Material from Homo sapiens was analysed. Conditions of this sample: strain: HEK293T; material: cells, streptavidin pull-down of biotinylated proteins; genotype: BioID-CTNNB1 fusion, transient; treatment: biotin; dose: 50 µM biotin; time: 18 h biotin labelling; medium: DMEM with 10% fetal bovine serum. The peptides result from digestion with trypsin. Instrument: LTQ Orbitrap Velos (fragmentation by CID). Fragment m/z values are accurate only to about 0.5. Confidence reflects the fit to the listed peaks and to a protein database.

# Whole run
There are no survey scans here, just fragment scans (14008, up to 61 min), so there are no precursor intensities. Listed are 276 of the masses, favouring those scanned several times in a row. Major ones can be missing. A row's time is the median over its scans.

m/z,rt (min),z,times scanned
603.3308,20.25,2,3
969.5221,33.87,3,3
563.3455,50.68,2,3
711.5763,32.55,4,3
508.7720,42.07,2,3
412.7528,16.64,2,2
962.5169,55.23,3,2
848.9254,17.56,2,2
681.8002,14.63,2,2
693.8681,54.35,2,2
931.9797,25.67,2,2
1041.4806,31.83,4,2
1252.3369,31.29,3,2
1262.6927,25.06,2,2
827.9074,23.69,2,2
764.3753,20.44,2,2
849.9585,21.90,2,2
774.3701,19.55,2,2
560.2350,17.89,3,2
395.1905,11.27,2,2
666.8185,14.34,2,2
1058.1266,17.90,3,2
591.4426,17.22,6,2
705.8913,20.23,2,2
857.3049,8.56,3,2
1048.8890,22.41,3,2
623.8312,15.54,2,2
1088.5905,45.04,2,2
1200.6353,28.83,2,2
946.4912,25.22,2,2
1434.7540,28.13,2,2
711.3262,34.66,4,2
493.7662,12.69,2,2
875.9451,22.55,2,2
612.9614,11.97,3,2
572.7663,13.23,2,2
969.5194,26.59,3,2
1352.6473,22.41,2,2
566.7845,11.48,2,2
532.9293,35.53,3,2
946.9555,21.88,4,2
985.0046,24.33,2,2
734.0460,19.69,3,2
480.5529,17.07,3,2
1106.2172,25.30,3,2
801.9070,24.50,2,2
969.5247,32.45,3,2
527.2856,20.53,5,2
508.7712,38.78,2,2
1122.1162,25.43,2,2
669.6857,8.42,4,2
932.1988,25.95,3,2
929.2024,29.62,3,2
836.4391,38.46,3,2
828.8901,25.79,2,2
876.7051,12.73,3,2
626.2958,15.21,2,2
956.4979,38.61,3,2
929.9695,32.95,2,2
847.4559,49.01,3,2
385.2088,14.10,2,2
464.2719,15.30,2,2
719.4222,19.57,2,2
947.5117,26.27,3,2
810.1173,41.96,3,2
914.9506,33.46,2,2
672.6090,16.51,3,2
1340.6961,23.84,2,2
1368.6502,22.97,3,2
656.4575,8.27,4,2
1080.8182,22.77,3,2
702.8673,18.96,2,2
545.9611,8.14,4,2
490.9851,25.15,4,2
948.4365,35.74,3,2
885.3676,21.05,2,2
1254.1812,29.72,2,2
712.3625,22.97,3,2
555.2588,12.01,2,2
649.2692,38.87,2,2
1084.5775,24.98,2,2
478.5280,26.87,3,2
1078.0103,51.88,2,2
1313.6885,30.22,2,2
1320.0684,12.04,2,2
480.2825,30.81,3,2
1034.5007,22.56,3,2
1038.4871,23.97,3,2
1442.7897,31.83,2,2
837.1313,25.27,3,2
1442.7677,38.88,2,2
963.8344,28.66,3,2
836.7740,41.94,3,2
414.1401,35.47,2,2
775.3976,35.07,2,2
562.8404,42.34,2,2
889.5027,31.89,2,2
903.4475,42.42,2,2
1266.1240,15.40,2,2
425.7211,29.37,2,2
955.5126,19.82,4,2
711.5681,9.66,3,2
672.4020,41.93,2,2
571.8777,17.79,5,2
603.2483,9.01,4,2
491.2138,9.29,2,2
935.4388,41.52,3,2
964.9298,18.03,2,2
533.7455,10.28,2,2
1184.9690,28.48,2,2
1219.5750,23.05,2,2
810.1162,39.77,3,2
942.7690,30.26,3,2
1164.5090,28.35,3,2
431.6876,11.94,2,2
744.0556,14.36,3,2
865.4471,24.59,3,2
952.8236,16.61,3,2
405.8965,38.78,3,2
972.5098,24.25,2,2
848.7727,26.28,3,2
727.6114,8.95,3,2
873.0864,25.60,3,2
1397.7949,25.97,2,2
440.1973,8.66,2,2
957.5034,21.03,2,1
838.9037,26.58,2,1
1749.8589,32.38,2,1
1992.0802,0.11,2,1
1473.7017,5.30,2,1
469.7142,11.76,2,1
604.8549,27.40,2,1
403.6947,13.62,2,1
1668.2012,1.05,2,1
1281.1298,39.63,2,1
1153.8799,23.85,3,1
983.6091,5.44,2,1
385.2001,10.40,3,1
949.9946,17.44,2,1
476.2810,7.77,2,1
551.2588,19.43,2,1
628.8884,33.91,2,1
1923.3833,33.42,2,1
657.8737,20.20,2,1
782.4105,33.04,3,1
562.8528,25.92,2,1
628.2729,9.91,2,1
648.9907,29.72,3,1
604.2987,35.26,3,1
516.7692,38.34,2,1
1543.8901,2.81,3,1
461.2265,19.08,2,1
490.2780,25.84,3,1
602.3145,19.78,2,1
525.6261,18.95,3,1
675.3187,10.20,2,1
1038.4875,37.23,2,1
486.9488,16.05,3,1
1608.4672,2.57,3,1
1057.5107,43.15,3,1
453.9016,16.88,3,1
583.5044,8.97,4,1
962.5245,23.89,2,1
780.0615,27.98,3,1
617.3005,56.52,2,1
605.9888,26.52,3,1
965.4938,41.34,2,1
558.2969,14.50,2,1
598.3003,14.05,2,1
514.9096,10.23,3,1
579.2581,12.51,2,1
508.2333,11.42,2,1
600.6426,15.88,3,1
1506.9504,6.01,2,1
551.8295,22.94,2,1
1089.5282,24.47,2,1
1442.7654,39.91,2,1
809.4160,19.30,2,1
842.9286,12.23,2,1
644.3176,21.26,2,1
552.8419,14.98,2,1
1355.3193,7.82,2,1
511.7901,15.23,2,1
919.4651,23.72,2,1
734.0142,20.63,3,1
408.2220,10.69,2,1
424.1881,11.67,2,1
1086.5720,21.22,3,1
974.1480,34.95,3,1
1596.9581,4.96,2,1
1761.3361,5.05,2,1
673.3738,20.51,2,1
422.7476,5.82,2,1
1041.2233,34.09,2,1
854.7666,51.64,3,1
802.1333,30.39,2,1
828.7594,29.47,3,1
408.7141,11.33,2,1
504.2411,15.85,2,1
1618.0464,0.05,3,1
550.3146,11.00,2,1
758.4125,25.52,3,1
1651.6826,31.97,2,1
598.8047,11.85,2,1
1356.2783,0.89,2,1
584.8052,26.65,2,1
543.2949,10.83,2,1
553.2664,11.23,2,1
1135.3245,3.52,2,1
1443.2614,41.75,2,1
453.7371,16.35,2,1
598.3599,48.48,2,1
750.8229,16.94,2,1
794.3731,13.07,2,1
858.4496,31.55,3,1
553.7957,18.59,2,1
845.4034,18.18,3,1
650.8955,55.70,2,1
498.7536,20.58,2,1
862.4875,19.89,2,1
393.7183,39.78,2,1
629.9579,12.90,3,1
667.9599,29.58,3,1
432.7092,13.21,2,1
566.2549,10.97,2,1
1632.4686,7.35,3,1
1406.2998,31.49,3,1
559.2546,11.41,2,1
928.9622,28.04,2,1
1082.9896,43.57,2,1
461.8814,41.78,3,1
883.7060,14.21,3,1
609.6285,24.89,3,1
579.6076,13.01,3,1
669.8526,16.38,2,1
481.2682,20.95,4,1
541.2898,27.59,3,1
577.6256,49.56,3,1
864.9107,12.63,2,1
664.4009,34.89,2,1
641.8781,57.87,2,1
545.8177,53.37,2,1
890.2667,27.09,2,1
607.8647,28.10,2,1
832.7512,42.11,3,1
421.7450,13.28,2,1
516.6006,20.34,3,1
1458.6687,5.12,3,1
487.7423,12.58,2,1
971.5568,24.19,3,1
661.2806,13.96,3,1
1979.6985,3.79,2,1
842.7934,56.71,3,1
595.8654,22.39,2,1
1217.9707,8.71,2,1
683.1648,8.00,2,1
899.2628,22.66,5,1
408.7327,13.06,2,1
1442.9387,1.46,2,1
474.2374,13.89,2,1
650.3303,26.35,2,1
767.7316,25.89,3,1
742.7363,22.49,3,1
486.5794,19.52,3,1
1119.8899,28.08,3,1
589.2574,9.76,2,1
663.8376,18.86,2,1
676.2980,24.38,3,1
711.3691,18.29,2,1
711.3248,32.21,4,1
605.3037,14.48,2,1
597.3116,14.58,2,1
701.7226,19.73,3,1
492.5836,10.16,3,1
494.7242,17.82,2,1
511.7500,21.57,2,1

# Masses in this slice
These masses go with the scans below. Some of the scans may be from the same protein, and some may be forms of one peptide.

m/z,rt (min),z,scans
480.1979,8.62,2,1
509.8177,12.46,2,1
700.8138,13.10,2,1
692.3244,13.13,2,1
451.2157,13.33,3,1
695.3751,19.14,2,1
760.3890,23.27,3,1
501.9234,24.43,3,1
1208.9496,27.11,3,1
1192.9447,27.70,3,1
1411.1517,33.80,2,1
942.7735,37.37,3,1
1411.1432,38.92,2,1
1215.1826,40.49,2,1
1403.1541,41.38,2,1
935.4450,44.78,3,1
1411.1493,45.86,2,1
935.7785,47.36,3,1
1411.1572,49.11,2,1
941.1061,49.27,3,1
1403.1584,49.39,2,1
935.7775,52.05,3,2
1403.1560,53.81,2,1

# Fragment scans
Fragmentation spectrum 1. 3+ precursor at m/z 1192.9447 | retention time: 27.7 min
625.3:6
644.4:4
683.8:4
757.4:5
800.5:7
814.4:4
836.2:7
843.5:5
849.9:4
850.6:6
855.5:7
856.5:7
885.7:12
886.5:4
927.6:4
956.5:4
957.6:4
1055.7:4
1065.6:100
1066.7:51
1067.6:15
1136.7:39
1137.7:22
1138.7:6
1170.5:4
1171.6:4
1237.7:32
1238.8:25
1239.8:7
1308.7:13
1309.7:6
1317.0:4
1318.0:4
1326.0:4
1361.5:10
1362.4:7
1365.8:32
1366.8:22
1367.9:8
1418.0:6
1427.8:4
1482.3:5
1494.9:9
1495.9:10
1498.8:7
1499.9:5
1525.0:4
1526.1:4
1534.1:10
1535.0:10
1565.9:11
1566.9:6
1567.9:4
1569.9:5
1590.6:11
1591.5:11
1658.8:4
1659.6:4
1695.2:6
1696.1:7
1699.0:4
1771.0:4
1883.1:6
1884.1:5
Peak labels: 625.3 y5, 855.5 y7, 1065.6 y9, 1136.7 y10, 1237.7 y11, 1308.7 y12, 1365.8 y13, 1494.9 y14, 1565.9 y15, 1482.3 y28++, 1534.1 y29++, 1590.6 y30++, 856.5 b9, 927.6 b10, 1055.7 b11, 1427.8 b14, 1498.8 b15, 1569.9 b16, 1699.0 b17, 849.9 b17++, 885.7 b18++, 1883.1 b19, 1361.5 y26++ or b28++, 1066.7 y9 isotope, 1137.7 y10 isotope, 1238.8 y11 isotope, 1309.7 y12 isotope, 1366.8 y13 isotope, 1495.9 y14 isotope, 1499.9 b15 isotope, 1566.9 y15 isotope, 1884.1 b19 isotope
Rank 1: VAAGVLCELAQDKEAAEAIEAEGATAPLTELLHSR (confidence 0.90)
Protein: Catenin beta-1 (CTNNB1, P35222)

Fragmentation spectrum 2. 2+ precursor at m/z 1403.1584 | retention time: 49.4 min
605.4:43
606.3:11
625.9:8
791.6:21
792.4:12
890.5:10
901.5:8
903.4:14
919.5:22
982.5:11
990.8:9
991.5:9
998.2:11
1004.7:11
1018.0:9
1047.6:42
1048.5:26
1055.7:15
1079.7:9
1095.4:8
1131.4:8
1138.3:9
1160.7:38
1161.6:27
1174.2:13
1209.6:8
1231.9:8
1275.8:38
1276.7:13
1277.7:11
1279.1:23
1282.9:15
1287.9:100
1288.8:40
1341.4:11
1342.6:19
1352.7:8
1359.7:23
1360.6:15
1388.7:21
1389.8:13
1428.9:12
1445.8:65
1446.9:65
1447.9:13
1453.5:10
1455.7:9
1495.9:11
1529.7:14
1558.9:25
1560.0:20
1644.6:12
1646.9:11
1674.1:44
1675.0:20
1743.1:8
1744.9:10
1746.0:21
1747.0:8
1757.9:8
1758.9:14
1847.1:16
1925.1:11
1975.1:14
Peak labels: 605.4 y5, 791.6 y7, 919.5 y8, 990.8 y9, 1047.6 y10, 1160.7 y11, 1275.8 y12, 1388.7 y13, 1445.8 y14, 1558.9 y15, 1674.1 y16, 1744.9 y17, 1975.1 y19, 1138.3 y21++, 1287.9 y24++, 1131.4 b10, 1359.7 b12, 1529.7 b14, 1644.6 b15, 1757.9 b16, 901.5 y8-H2O, 1428.9 y14-NH3, 1342.6 b12-NH3, 606.3 y5 isotope, 1048.5 y10 isotope, 1161.6 y11 isotope, 1276.7 y12 isotope, 1360.6 b12 isotope, 1389.8 y13 isotope, 1446.9 y14 isotope, 1560.0 y15 isotope, 1675.0 y16 isotope
Rank 1: TEPMAWNETADLGLDIGAQGEPLGYR with an M+1 precursor (confidence 0.60); or TEPMAWNETADLGLDIGAQ(deam)GEPLGYR (confidence 0.05)
Protein: Catenin beta-1 (CTNNB1, P35222), if the peptide is right

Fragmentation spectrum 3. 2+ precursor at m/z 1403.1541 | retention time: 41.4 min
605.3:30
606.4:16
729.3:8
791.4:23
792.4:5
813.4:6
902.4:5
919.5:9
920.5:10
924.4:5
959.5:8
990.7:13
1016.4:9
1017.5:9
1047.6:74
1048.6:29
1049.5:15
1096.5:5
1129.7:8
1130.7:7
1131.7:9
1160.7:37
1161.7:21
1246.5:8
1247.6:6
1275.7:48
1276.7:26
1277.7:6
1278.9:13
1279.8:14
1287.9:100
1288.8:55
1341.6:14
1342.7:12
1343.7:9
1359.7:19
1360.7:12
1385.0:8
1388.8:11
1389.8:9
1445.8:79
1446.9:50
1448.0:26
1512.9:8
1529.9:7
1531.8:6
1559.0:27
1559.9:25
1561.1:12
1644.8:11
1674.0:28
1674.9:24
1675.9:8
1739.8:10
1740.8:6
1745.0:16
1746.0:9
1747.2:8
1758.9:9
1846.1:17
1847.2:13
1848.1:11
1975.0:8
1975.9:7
Peak labels: 605.3 y5, 791.4 y7, 919.5 y8, 990.7 y9, 1047.6 y10, 1160.7 y11, 1275.7 y12, 1388.8 y13, 1445.8 y14, 1559.0 y15, 1674.0 y16, 1745.0 y17, 1846.1 y18, 1975.0 y19, 1287.9 y24++, 959.5 b8, 1131.7 b10, 1246.5 b11, 1359.7 b12, 1529.9 b14, 1644.8 b15, 902.4 y8-NH3, 1278.9 y24-H2O++, 813.4 b7-NH3, 1341.6 b12-H2O, 1512.9 b14-NH3, 1739.8 b16-H2O, 792.4 y7 isotope, 1048.6 y10 isotope, 1161.7 y11 isotope, 1247.6 b11 isotope, 1276.7 y12 isotope, 1360.7 b12 isotope, 1389.8 y13 isotope, 1446.9 y14 isotope, 1559.9 y15 isotope, 1674.9 y16 isotope, 1746.0 y17 isotope, 1847.2 y18 isotope, 1975.9 y19 isotope
Rank 1: TEPMAWNETADLGLDIGAQGEPLGYR with an M+1 precursor (confidence 0.90)
Protein: Catenin beta-1 (CTNNB1, P35222)

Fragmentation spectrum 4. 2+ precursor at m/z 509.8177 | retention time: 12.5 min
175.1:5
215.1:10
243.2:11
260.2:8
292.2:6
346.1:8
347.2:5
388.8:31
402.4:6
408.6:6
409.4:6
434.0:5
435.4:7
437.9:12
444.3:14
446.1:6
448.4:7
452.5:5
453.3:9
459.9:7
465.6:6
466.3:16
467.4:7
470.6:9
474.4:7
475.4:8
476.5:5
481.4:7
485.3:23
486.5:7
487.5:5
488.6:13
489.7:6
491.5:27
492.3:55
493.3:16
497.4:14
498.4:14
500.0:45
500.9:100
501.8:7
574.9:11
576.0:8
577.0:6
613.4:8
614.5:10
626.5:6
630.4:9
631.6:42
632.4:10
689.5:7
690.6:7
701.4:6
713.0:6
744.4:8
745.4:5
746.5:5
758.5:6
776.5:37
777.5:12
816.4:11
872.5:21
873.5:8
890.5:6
Peak labels: 485.3 y4, 613.4 y5, 776.5 y6, 388.8 y6++, 453.3 y7++, 243.2 b2, 744.4 b6, 872.5 b7, 758.5 y6-H2O, 444.3 y7-H2O++, 215.1 a2, 500.9 precursor-H2O++, 777.5 y6 isotope, 873.5 b7 isotope
Rank 1: LEYKPIKK (confidence 0.90)

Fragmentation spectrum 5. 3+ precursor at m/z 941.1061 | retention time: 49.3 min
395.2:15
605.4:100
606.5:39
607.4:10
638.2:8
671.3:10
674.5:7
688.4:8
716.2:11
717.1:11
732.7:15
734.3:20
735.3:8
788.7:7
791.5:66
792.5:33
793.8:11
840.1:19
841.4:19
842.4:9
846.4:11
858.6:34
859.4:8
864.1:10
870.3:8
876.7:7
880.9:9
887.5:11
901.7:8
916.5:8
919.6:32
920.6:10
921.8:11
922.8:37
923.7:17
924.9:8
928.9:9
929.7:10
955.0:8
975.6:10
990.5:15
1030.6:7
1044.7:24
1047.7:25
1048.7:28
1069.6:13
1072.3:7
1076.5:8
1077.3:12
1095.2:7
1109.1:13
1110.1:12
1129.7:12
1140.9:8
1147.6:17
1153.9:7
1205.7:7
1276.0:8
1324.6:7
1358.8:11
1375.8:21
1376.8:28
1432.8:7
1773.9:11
Peak labels: 395.2 y3, 605.4 y5, 734.3 y6, 791.5 y7, 919.6 y8, 990.5 y9, 1047.7 y10, 846.4 b7, 975.6 b8, 1076.5 b9, 1147.6 b10, 1375.8 b12, 688.4 b12++, 1432.8 b13, 717.1 b13++, 1773.9 b16, 887.5 b16++, 1030.6 y10-NH3, 864.1 y17-H2O++, 606.5 y5 isotope, 735.3 y6 isotope, 792.5 y7 isotope, 920.6 y8 isotope
Rank 1: TEPM(ox)AWNETADLGLDIGAQGEPLGYR with an M+1 precursor (confidence 0.40)
Protein: Catenin beta-1 (CTNNB1, P35222), if the peptide is right

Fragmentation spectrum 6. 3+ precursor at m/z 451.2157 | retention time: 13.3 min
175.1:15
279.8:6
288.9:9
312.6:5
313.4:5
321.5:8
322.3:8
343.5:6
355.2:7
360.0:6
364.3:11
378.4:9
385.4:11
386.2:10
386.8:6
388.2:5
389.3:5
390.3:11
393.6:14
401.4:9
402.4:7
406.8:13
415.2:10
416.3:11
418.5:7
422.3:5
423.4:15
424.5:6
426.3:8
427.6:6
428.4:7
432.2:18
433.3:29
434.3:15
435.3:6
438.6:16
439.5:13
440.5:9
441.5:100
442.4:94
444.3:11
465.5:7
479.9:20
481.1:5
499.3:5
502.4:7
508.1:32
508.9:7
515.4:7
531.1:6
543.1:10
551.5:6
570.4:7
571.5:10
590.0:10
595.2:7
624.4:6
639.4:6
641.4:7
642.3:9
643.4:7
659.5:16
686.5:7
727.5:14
Peak labels: -
Rank 1: not identified

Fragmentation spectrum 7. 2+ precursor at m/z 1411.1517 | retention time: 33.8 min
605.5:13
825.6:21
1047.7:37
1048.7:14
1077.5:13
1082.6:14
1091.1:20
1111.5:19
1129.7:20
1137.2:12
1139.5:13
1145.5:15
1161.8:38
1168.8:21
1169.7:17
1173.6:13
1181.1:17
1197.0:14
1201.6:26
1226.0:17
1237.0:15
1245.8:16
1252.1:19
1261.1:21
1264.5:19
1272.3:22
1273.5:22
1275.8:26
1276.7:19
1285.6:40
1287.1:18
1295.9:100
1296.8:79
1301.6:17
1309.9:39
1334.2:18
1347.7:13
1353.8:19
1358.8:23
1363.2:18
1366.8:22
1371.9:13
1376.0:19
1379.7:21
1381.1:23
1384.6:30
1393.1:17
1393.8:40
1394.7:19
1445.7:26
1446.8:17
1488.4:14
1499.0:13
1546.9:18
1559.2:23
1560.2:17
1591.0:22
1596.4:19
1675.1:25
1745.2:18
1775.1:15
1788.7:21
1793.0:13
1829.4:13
Peak labels: -
Rank 1: no reliable match

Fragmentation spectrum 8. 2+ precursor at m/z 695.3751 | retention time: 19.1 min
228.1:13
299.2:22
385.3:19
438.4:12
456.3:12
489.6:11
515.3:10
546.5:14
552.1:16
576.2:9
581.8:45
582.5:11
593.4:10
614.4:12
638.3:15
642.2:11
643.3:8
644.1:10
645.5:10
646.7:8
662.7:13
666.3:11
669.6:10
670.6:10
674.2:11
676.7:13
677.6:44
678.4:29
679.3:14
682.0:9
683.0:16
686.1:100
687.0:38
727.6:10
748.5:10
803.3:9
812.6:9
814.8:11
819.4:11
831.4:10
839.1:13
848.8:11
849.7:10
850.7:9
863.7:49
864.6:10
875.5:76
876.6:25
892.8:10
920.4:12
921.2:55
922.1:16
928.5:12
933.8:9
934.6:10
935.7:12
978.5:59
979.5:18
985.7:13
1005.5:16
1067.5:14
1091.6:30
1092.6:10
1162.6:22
Peak labels: 385.3 y3, 456.3 y4, 593.4 y5, 875.5 y8, 978.5 y9, 1091.6 y10, 546.5 y10++, 1162.6 y11, 581.8 y11++, 228.1 b2, 299.2 b3, 515.3 b5, 934.6 b9, 1005.5 b10, 438.4 y8++ or y4-H2O, 686.1 precursor-H2O++, 876.6 y8 isotope, 979.5 y9 isotope, 1092.6 y10 isotope
Rank 1: NLALCPANHAPLR (confidence 0.90)
Protein: Catenin beta-1 (CTNNB1, P35222)

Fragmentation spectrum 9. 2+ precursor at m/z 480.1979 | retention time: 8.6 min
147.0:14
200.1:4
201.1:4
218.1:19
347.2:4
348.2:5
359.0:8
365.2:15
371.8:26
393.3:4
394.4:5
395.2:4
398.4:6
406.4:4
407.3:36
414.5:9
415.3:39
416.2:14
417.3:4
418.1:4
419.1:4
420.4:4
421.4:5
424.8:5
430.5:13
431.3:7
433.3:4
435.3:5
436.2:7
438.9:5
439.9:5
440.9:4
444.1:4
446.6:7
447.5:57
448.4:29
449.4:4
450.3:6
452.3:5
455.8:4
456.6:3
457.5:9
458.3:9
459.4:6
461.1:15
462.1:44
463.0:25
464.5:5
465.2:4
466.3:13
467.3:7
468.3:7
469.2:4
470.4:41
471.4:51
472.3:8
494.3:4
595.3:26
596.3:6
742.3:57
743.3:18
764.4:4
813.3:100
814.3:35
Peak labels: 147.0 y1, 218.1 y2, 365.2 y3, 494.3 y4, 395.2 b3, 466.3 b4, 595.3 b5, 742.3 b6, 371.8 b6++, 813.3 b7, 407.3 b7++, 200.1 y2-H2O, 347.2 y3-H2O, 348.2 y3-NH3, 471.4 precursor-H2O++, 596.3 b5 isotope, 743.3 b6 isotope, 814.3 b7 isotope
Rank 1: HQEAEM(ox)AQ (confidence 0.98)
Protein: Catenin beta-1 (CTNNB1, P35222)

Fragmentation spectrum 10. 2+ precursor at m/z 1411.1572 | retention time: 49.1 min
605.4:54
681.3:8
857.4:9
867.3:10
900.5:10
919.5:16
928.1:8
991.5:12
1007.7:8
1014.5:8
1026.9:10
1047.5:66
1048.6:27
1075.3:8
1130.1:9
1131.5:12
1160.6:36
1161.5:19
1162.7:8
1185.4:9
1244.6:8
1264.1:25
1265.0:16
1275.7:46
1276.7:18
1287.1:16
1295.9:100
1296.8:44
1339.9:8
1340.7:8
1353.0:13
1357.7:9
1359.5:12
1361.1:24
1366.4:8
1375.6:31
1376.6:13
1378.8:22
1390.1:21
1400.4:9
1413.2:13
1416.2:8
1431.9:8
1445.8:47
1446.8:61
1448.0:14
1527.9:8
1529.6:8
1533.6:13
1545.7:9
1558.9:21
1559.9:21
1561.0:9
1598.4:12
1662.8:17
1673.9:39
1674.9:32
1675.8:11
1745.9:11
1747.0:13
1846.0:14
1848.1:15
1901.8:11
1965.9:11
Peak labels: 605.4 y5, 919.5 y8, 1047.5 y10, 1160.6 y11, 1275.7 y12, 1445.8 y14, 1558.9 y15, 1673.9 y16, 1846.0 y18, 1295.9 y24++, 1375.6 b12, 1545.7 b14, 1901.8 b18, 1244.6 b11-H2O, 1357.7 b12-H2O, 1527.9 b14-H2O, 1048.6 y10 isotope, 1161.5 y11 isotope, 1276.7 y12 isotope, 1376.6 b12 isotope, 1559.9 y15 isotope, 1674.9 y16 isotope
Rank 1: TEPM(ox)AWNETADLGLDIGAQGEPLGYR with an M+1 precursor (confidence 0.85)
Protein: Catenin beta-1 (CTNNB1, P35222)

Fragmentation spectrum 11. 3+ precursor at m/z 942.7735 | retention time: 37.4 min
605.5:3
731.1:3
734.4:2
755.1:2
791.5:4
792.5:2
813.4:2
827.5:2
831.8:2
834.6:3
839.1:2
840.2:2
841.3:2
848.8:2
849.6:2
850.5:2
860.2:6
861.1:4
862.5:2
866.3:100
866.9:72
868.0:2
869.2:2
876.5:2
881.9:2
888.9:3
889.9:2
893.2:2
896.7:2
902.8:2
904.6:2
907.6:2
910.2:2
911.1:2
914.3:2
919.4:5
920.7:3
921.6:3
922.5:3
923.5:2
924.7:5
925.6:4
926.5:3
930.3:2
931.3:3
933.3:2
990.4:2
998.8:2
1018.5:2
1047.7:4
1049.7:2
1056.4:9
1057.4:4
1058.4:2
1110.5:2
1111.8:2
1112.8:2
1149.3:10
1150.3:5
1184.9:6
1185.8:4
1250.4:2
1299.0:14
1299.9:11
Peak labels: 605.5 y5, 791.5 y7, 1056.4 y20++, 1149.3 y21++, 1184.9 y22++, 1299.0 y24++, 792.5 y7 isotope
Rank 1: TEPMAWNETADLGLDIGAQGEPLGYR with a sodium ion in place of a proton (+21.982 Da); the site is not settled (confidence 0.90)
Protein: Catenin beta-1 (CTNNB1, P35222)

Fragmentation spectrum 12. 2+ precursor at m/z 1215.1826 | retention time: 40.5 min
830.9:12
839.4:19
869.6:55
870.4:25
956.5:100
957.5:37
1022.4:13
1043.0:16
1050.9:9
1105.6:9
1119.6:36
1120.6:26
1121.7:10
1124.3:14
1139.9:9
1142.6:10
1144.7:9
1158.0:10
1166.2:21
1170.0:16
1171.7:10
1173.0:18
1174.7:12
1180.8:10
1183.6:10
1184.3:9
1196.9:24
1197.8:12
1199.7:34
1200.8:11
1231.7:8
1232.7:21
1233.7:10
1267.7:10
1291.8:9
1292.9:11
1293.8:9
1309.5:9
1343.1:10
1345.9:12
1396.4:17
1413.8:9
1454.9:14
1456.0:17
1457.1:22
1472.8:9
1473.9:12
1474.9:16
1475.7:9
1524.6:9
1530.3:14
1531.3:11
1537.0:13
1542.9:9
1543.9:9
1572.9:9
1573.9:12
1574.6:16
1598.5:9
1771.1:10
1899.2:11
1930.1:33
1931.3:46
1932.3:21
Peak labels: 869.6 y7, 956.5 y8, 1119.6 y9, 1232.7 y10, 1345.9 y11, 1474.9 y12, 1573.9 y13, 1931.3 y16, 1473.9 b13, 1771.1 b16, 839.4 b8-NH3, 1180.8 b11-NH3, 1292.9 b12-H2O, 1456.0 b13-H2O, 1542.9 b14-H2O, 870.4 y7 isotope, 957.5 y8 isotope, 1120.6 y9 isotope, 1233.7 y10 isotope, 1475.7 y12 isotope, 1932.3 y16 isotope
Rank 1: GLNTIPLFVQ(deam)LLYSPIENIQR (confidence 0.55); or GLNTIPLFVQLLYSPIENIQR with an M+1 precursor (confidence 0.40)
Protein: Catenin beta-1 (CTNNB1, P35222)

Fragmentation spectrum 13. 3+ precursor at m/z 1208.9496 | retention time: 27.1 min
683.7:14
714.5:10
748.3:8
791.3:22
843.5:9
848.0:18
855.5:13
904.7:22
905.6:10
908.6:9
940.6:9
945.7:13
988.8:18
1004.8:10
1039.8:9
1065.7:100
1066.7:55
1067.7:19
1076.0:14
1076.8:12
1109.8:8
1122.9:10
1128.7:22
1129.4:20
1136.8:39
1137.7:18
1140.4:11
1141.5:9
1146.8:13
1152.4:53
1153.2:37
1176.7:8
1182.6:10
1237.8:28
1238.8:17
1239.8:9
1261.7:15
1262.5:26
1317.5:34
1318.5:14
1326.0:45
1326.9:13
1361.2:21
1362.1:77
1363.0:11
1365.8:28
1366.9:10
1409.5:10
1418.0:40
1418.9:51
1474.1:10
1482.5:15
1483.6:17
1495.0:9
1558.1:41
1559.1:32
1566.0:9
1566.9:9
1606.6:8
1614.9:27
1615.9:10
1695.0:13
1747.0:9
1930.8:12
Peak labels: 855.5 y7, 1065.7 y9, 1136.8 y10, 1237.8 y11, 1365.8 y13, 683.7 y13++, 1495.0 y14, 1566.0 y15, 1695.0 y16, 848.0 y16++, 904.7 y17++, 1004.8 y19++, 1140.4 y22++, 1261.7 y24++, 1326.0 y25++, 1361.2 y26++, 1418.0 y27++, 945.7 y27+++, 1482.5 y28++, 988.8 y28+++, 1558.1 y29++, 1109.8 y31+++, 1128.7 y32+++, 1152.4 y33+++, 791.3 b8, 1747.0 b17, 1066.7 y9 isotope, 1137.7 y10 isotope, 1238.8 y11 isotope, 1366.9 y13 isotope, 1566.9 y15 isotope
Rank 1: VAAGVLC[+47.9847]ELAQDKEAAEAIEAEGATAPLTELLHSR (confidence 0.40)
Protein: Catenin beta-1 (CTNNB1, P35222), if the peptide is right

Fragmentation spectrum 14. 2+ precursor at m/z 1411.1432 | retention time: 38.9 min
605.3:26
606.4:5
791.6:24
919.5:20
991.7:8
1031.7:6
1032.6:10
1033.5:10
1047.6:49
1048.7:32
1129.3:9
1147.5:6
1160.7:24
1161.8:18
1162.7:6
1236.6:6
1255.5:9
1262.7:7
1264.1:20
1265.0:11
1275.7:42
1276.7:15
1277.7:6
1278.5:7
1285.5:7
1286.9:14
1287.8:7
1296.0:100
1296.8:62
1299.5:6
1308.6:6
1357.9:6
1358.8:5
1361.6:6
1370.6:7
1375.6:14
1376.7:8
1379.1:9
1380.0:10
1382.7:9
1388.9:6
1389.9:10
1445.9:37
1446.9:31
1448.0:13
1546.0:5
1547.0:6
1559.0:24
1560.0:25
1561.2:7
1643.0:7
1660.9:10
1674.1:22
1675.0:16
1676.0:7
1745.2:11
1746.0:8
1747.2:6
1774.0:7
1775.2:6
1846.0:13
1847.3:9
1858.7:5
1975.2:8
Peak labels: 605.3 y5, 791.6 y7, 919.5 y8, 1047.6 y10, 1160.7 y11, 1275.7 y12, 1388.9 y13, 1445.9 y14, 1559.0 y15, 1674.1 y16, 1745.2 y17, 1846.0 y18, 1975.2 y19, 1296.0 y24++, 1147.5 b10, 1262.7 b11, 1375.6 b12, 1546.0 b14, 1660.9 b15, 1774.0 b16, 1286.9 y24-H2O++, 1643.0 b15-H2O, 1129.3 y21-H2O++ or b10-H2O, 606.4 y5 isotope, 1048.7 y10 isotope, 1161.8 y11 isotope, 1276.7 y12 isotope, 1376.7 b12 isotope, 1446.9 y14 isotope, 1547.0 b14 isotope, 1560.0 y15 isotope, 1675.0 y16 isotope, 1775.2 b16 isotope
Rank 1: TEPM(ox)AWNETADLGLDIGAQGEPLGYR with an M+1 precursor (confidence 0.90)
Protein: Catenin beta-1 (CTNNB1, P35222)

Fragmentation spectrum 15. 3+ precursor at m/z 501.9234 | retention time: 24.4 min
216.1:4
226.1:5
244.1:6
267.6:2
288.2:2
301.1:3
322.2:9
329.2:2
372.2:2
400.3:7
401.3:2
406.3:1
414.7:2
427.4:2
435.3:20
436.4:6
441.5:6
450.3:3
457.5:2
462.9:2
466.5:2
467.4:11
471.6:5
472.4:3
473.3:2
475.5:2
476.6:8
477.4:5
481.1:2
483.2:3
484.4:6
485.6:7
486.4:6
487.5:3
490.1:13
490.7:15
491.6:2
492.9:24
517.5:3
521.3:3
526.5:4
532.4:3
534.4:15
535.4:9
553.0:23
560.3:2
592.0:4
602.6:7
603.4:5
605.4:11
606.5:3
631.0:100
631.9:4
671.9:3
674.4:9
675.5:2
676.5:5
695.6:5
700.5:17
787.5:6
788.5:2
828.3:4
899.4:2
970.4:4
Peak labels: -
Rank 1: unknown

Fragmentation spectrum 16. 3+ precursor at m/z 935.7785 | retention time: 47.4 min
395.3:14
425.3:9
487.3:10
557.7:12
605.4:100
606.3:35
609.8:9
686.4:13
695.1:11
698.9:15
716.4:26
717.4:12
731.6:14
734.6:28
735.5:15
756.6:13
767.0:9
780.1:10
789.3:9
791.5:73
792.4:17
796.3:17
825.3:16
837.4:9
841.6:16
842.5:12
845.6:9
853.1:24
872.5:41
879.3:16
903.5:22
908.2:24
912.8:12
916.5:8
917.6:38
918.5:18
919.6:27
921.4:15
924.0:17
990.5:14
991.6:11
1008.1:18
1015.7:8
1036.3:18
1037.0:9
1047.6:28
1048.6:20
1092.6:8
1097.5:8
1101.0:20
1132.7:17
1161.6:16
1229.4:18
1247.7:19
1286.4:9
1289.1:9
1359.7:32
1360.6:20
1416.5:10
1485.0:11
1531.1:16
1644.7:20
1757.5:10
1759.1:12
Peak labels: 395.3 y3, 605.4 y5, 734.6 y6, 791.5 y7, 919.6 y8, 990.5 y9, 1047.6 y10, 695.1 y13++, 780.1 y15++, 837.4 y16++, 872.5 y17++, 716.4 b6, 1359.7 b12, 1644.7 b15, 908.2 b17++, 756.6 b14-H2O++, 1036.3 b20++ or y20-H2O++, 606.3 y5 isotope, 717.4 b6 isotope, 735.5 y6 isotope, 792.4 y7 isotope, 991.6 y9 isotope, 1048.6 y10 isotope, 1360.6 b12 isotope
Rank 1: TEPMAWNETADLGLDIGAQGEPLGYR with an M+1 precursor (confidence 0.40); or TEPMAWNETADLGLDIGAQ(deam)GEPLGYR (confidence 0.20); or TEPMAWN(deam)ETADLGLDIGAQGEPLGYR (confidence 0.20)
Protein: Catenin beta-1 (CTNNB1, P35222), if the peptide is right

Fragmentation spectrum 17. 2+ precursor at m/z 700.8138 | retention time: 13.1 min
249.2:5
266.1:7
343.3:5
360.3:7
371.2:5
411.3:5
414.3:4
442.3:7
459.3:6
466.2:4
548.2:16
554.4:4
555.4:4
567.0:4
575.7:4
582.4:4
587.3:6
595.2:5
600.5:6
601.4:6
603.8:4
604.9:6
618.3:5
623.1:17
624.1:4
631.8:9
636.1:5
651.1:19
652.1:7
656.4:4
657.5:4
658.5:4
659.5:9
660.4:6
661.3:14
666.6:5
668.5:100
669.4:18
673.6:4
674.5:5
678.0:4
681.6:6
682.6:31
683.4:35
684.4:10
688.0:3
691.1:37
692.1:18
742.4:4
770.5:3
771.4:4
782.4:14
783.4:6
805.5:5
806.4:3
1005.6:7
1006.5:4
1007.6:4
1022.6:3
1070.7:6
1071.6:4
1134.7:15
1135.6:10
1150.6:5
Peak labels: 459.3 y4, 587.3 y5, 658.5 y6, 805.5 y7, 1005.6 y9, 1134.7 y10, 631.8 y11++, 266.1 b2, 466.2 b4, 595.2 b5, 742.4 b6, 442.3 y4-NH3, 623.1 y11-H2O++, 249.2 b2-NH3, 691.1 precursor-H2O++, 806.4 y7 isotope, 1006.5 y9 isotope, 1135.6 y10 isotope
Rank 1: HQEAEM(ox)AQNAVR with an M+1 precursor (confidence 0.65)
Protein: Catenin beta-1 (CTNNB1, P35222), if the peptide is right

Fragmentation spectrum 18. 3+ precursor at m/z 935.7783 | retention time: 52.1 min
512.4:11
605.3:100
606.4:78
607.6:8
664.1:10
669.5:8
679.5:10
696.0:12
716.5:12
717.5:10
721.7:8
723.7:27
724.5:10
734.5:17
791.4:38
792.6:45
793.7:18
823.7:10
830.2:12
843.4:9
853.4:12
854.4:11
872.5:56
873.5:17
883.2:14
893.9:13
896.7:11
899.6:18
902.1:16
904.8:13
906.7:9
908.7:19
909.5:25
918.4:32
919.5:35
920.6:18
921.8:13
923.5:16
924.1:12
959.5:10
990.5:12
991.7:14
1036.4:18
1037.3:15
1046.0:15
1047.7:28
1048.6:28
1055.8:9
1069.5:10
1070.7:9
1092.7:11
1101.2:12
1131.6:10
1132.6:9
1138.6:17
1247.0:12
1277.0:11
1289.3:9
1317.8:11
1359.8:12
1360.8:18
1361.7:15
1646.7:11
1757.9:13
Peak labels: 605.3 y5, 734.5 y6, 791.4 y7, 919.5 y8, 990.5 y9, 1047.7 y10, 723.7 y14++, 872.5 y17++, 923.5 y18++, 1046.0 y20++, 1138.6 y21++, 1360.8 b12, 823.7 b15++, 908.7 b17++, 1101.2 b21++, 512.4 b5-H2O, 899.6 b17-H2O++, 716.5 b6 or y6-H2O, 920.6 y8 isotope, 1361.7 b12 isotope
Rank 1: TEPMAWN(deam)ETADLGLDIGAQGEPLGYR (confidence 0.20); or TEPMAWNETADLGLDIGAQ(deam)GEPLGYR (confidence 0.15); or TEPMAWNETADLGLDIGAQGEPLGYR with an M+1 precursor (confidence 0.10)
Protein: Catenin beta-1 (CTNNB1, P35222), if the peptide is right

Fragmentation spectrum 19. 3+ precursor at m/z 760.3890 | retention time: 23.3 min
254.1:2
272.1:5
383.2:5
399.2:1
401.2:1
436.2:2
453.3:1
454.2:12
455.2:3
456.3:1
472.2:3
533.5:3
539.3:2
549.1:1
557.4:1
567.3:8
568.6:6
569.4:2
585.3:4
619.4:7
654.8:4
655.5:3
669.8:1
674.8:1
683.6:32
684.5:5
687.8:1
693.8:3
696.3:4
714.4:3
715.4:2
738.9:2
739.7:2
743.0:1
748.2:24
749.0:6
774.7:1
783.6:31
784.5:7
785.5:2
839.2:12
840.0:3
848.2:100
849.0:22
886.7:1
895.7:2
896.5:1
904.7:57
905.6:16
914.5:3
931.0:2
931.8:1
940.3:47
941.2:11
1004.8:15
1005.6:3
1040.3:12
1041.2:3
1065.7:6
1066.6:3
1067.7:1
Compared with scan 1, this peptide measures about 1297.67 Da lighter. The peaks in common include scan 1's y9. Shifted by that mass: scan 1's b16 to 272.1 (b3 here), b19 to 585.3 (b6 here).
Peak labels: 1065.7 y9, 533.5 y9++, 619.4 y11++, 654.8 y12++, 683.6 y13++, 748.2 y14++, 783.6 y15++, 848.2 y16++, 904.7 y17++, 940.3 y18++, 1004.8 y19++, 1040.3 y20++, 693.8 y20+++, 272.1 b3, 472.2 b5, 585.3 b6, 714.4 b7, 914.5 b9, 839.2 y16-H2O++, 383.2 b4-H2O, 454.2 b5-H2O, 567.3 b6-H2O, 696.3 b7-H2O, 455.2 b5-H2O isotope, 1066.6 y9 isotope
Rank 1: EAAEAIEAEGATAPLTELLHSR (confidence 0.99)
Protein: Catenin beta-1 (CTNNB1, P35222)

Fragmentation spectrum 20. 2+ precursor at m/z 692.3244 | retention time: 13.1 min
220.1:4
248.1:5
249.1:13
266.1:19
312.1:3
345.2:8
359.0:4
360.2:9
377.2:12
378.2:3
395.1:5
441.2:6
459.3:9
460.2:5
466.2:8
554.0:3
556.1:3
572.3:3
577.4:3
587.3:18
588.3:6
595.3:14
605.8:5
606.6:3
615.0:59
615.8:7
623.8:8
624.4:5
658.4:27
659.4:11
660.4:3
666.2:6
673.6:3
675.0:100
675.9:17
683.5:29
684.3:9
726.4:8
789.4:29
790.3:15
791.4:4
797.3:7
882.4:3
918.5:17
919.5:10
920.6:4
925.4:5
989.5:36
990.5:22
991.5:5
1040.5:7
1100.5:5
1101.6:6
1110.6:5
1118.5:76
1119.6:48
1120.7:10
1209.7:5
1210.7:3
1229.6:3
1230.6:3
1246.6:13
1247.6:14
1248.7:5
Against scan 9, this peptide measures about 424.25 Da heavier. The peaks in common include that scan's b3, b4 and b5. Shifted by that mass: that scan's y3 to 789.4 (y7 here), y4 to 918.5 (y8 here).
Peak labels: 345.2 y3, 459.3 y4, 587.3 y5, 658.4 y6, 789.4 y7, 918.5 y8, 989.5 y9, 1118.5 y10, 1246.6 y11, 623.8 y11++, 266.1 b2, 395.1 b3, 466.2 b4, 595.3 b5, 726.4 b6, 797.3 b7, 925.4 b8, 1110.6 b10, 1209.7 b11, 441.2 y4-H2O, 1100.5 y10-H2O, 1101.6 y10-NH3, 1229.6 y11-NH3, 615.0 y11-H2O++, 248.1 b2-H2O, 249.1 b2-NH3, 377.2 b3-H2O, 577.4 b5-H2O, 683.5 precursor-H2O++, 588.3 y5 isotope, 659.4 y6 isotope, 790.3 y7 isotope, 919.5 y8 isotope, 990.5 y9 isotope, 1119.6 y10 isotope, 1210.7 b11 isotope
Rank 1: HQEAEMAQNAVR (confidence 0.99)
Protein: Catenin beta-1 (CTNNB1, P35222)

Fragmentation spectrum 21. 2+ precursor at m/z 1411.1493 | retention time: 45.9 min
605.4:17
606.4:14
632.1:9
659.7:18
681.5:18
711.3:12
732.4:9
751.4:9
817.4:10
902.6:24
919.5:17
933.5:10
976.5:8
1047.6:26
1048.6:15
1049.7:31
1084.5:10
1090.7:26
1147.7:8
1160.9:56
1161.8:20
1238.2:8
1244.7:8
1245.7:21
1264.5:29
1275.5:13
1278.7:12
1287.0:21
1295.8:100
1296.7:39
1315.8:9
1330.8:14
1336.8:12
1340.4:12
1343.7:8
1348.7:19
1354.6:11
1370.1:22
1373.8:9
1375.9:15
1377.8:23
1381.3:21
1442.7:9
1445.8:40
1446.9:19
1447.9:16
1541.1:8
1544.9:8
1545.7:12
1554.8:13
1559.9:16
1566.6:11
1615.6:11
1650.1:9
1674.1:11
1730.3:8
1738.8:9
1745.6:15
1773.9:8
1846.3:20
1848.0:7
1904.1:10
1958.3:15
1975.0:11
Peak labels: 605.4 y5, 919.5 y8, 1047.6 y10, 1160.9 y11, 1445.8 y14, 1975.0 y19, 1295.8 y24++, 732.4 b6, 1147.7 b10, 1545.7 b14, 1773.9 b16, 1238.2 y23-H2O++, 1245.7 b11-NH3, 1048.6 y10 isotope, 1161.8 y11 isotope, 1446.9 y14 isotope
Rank 1: TEPM(ox)AWNETADLGLDIGAQGEPLGYR with an M+1 precursor (confidence 0.35)
Protein: Catenin beta-1 (CTNNB1, P35222), if the peptide is right

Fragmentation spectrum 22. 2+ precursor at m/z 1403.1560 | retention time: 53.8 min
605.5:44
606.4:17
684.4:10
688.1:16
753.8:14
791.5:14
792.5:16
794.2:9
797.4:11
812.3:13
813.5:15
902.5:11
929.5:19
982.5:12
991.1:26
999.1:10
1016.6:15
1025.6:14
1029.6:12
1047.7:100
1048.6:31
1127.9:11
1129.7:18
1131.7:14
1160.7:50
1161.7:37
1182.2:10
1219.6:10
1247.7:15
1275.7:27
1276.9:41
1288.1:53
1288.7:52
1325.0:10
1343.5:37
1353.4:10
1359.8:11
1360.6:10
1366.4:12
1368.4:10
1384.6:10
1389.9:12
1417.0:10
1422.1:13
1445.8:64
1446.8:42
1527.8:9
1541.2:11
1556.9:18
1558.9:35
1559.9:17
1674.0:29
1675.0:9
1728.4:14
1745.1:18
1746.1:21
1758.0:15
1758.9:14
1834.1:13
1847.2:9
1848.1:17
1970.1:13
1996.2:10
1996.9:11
Peak labels: 605.5 y5, 791.5 y7, 1047.7 y10, 1160.7 y11, 1275.7 y12, 1445.8 y14, 1558.9 y15, 1674.0 y16, 1745.1 y17, 1288.1 y24++, 1247.7 b11, 902.5 y8-NH3, 1029.6 y10-H2O, 813.5 b7-H2O, 1219.6 a11, 606.4 y5 isotope, 1048.6 y10 isotope, 1161.7 y11 isotope, 1446.8 y14 isotope, 1559.9 y15 isotope, 1675.0 y16 isotope, 1746.1 y17 isotope
Rank 1: TEPMAWN(deam)ETADLGLDIGAQGEPLGYR (confidence 0.45); or TEPMAWNETADLGLDIGAQ(deam)GEPLGYR (confidence 0.25)
Protein: Catenin beta-1 (CTNNB1, P35222), if the peptide is right

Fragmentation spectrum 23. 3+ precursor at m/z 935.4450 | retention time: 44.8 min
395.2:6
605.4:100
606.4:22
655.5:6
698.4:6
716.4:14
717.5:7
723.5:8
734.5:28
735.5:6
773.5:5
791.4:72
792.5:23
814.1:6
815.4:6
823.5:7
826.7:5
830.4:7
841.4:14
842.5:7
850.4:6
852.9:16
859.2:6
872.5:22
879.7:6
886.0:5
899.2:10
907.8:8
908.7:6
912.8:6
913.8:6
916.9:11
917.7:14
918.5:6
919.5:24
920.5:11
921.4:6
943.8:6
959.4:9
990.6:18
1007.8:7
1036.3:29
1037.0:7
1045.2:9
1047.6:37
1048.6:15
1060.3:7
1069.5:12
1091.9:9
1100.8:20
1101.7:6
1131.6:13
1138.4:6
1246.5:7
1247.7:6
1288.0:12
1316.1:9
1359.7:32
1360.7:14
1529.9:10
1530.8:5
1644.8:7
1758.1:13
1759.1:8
Against scan 11, the neutral mass is about 21.99 Da lighter. Shared peaks include that scan's y5 and y7. Shifted by that mass, divided by the ion's charge: that scan's y20++ to 1045.2, y21++ to 1138.4, y24++ to 1288.0.
Peak labels: 395.2 y3, 605.4 y5, 734.5 y6, 791.4 y7, 919.5 y8, 990.6 y9, 1047.6 y10, 723.5 y14++, 1045.2 y20++, 1138.4 y21++, 1288.0 y24++, 716.4 b6, 830.4 b7, 959.4 b8, 1131.6 b10, 1246.5 b11, 1359.7 b12, 1529.9 b14, 1644.8 b15, 879.7 b16++, 907.8 b17++, 943.8 b18++, 1007.8 b19++, 1100.8 b21++, 1316.1 b25++, 773.5 y7-H2O, 698.4 b6-H2O, 814.1 b15-H2O++, 899.2 b17-H2O++, 1036.3 b20++ or y20-H2O++, 606.4 y5 isotope, 735.5 y6 isotope, 792.5 y7 isotope, 920.5 y8 isotope, 1048.6 y10 isotope, 1360.7 b12 isotope, 1530.8 b14 isotope
Rank 1: TEPMAWNETADLGLDIGAQGEPLGYR (confidence 0.99)
Protein: Catenin beta-1 (CTNNB1, P35222)

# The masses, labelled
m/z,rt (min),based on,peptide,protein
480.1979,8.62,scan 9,HQEAEM(ox)AQ,CTNNB1
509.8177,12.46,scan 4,LEYKPIKK,-
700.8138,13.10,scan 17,HQEAEM(ox)AQNAVR with an M+1 precursor (uncertain),"CTNNB1, if the peptide is right"
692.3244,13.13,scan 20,HQEAEMAQNAVR,CTNNB1
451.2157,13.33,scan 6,unassigned,-
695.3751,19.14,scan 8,NLALCPANHAPLR,CTNNB1
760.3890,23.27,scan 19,EAAEAIEAEGATAPLTELLHSR,CTNNB1
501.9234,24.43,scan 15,unassigned,-
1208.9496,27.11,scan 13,VAAGVLC[+47.9847]ELAQDKEAAEAIEAEGATAPLTELLHSR (only a guess),"CTNNB1, if the peptide is right"
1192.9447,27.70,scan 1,VAAGVLCELAQDKEAAEAIEAEGATAPLTELLHSR,CTNNB1
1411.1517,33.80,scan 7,unassigned,-
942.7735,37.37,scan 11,TEPMAWNETADLGLDIGAQGEPLGYR + a sodium ion in place of a proton (+21.982 Da) (site open),CTNNB1
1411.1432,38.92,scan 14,TEPM(ox)AWNETADLGLDIGAQGEPLGYR with an M+1 precursor,CTNNB1
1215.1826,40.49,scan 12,GLNTIPLFVQ(deam)LLYSPIENIQR (modification uncertain),CTNNB1
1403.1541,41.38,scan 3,TEPMAWNETADLGLDIGAQGEPLGYR with an M+1 precursor,CTNNB1
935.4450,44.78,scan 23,TEPMAWNETADLGLDIGAQGEPLGYR,CTNNB1
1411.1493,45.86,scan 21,TEPM(ox)AWNETADLGLDIGAQGEPLGYR with an M+1 precursor (only a guess),"CTNNB1, if the peptide is right"
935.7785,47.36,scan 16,TEPMAWNETADLGLDIGAQGEPLGYR with an M+1 precursor (only a guess),"CTNNB1, if the peptide is right"
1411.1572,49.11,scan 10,TEPM(ox)AWNETADLGLDIGAQGEPLGYR with an M+1 precursor,CTNNB1
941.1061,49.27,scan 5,TEPM(ox)AWNETADLGLDIGAQGEPLGYR with an M+1 precursor (only a guess),"CTNNB1, if the peptide is right"
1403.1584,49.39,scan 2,TEPMAWNETADLGLDIGAQGEPLGYR with an M+1 precursor (uncertain),"CTNNB1, if the peptide is right"
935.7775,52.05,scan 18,TEPMAWN(deam)ETADLGLDIGAQGEPLGYR (only a guess),"CTNNB1, if the peptide is right"
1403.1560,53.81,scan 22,TEPMAWN(deam)ETADLGLDIGAQGEPLGYR (only a guess),"CTNNB1, if the peptide is right"

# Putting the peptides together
- Scans 1, 3, 8, 9, 10, 11, 12, 14, 19, 20 and 23: 7 peptides of Catenin beta-1 (CTNNB1, P35222). These scans cover residues 475-486, 516-528, 592-647 and 685-710 of its 781 residues. Scans 2, 5, 13, 16, 17, 18, 21 and 22 may belong here too.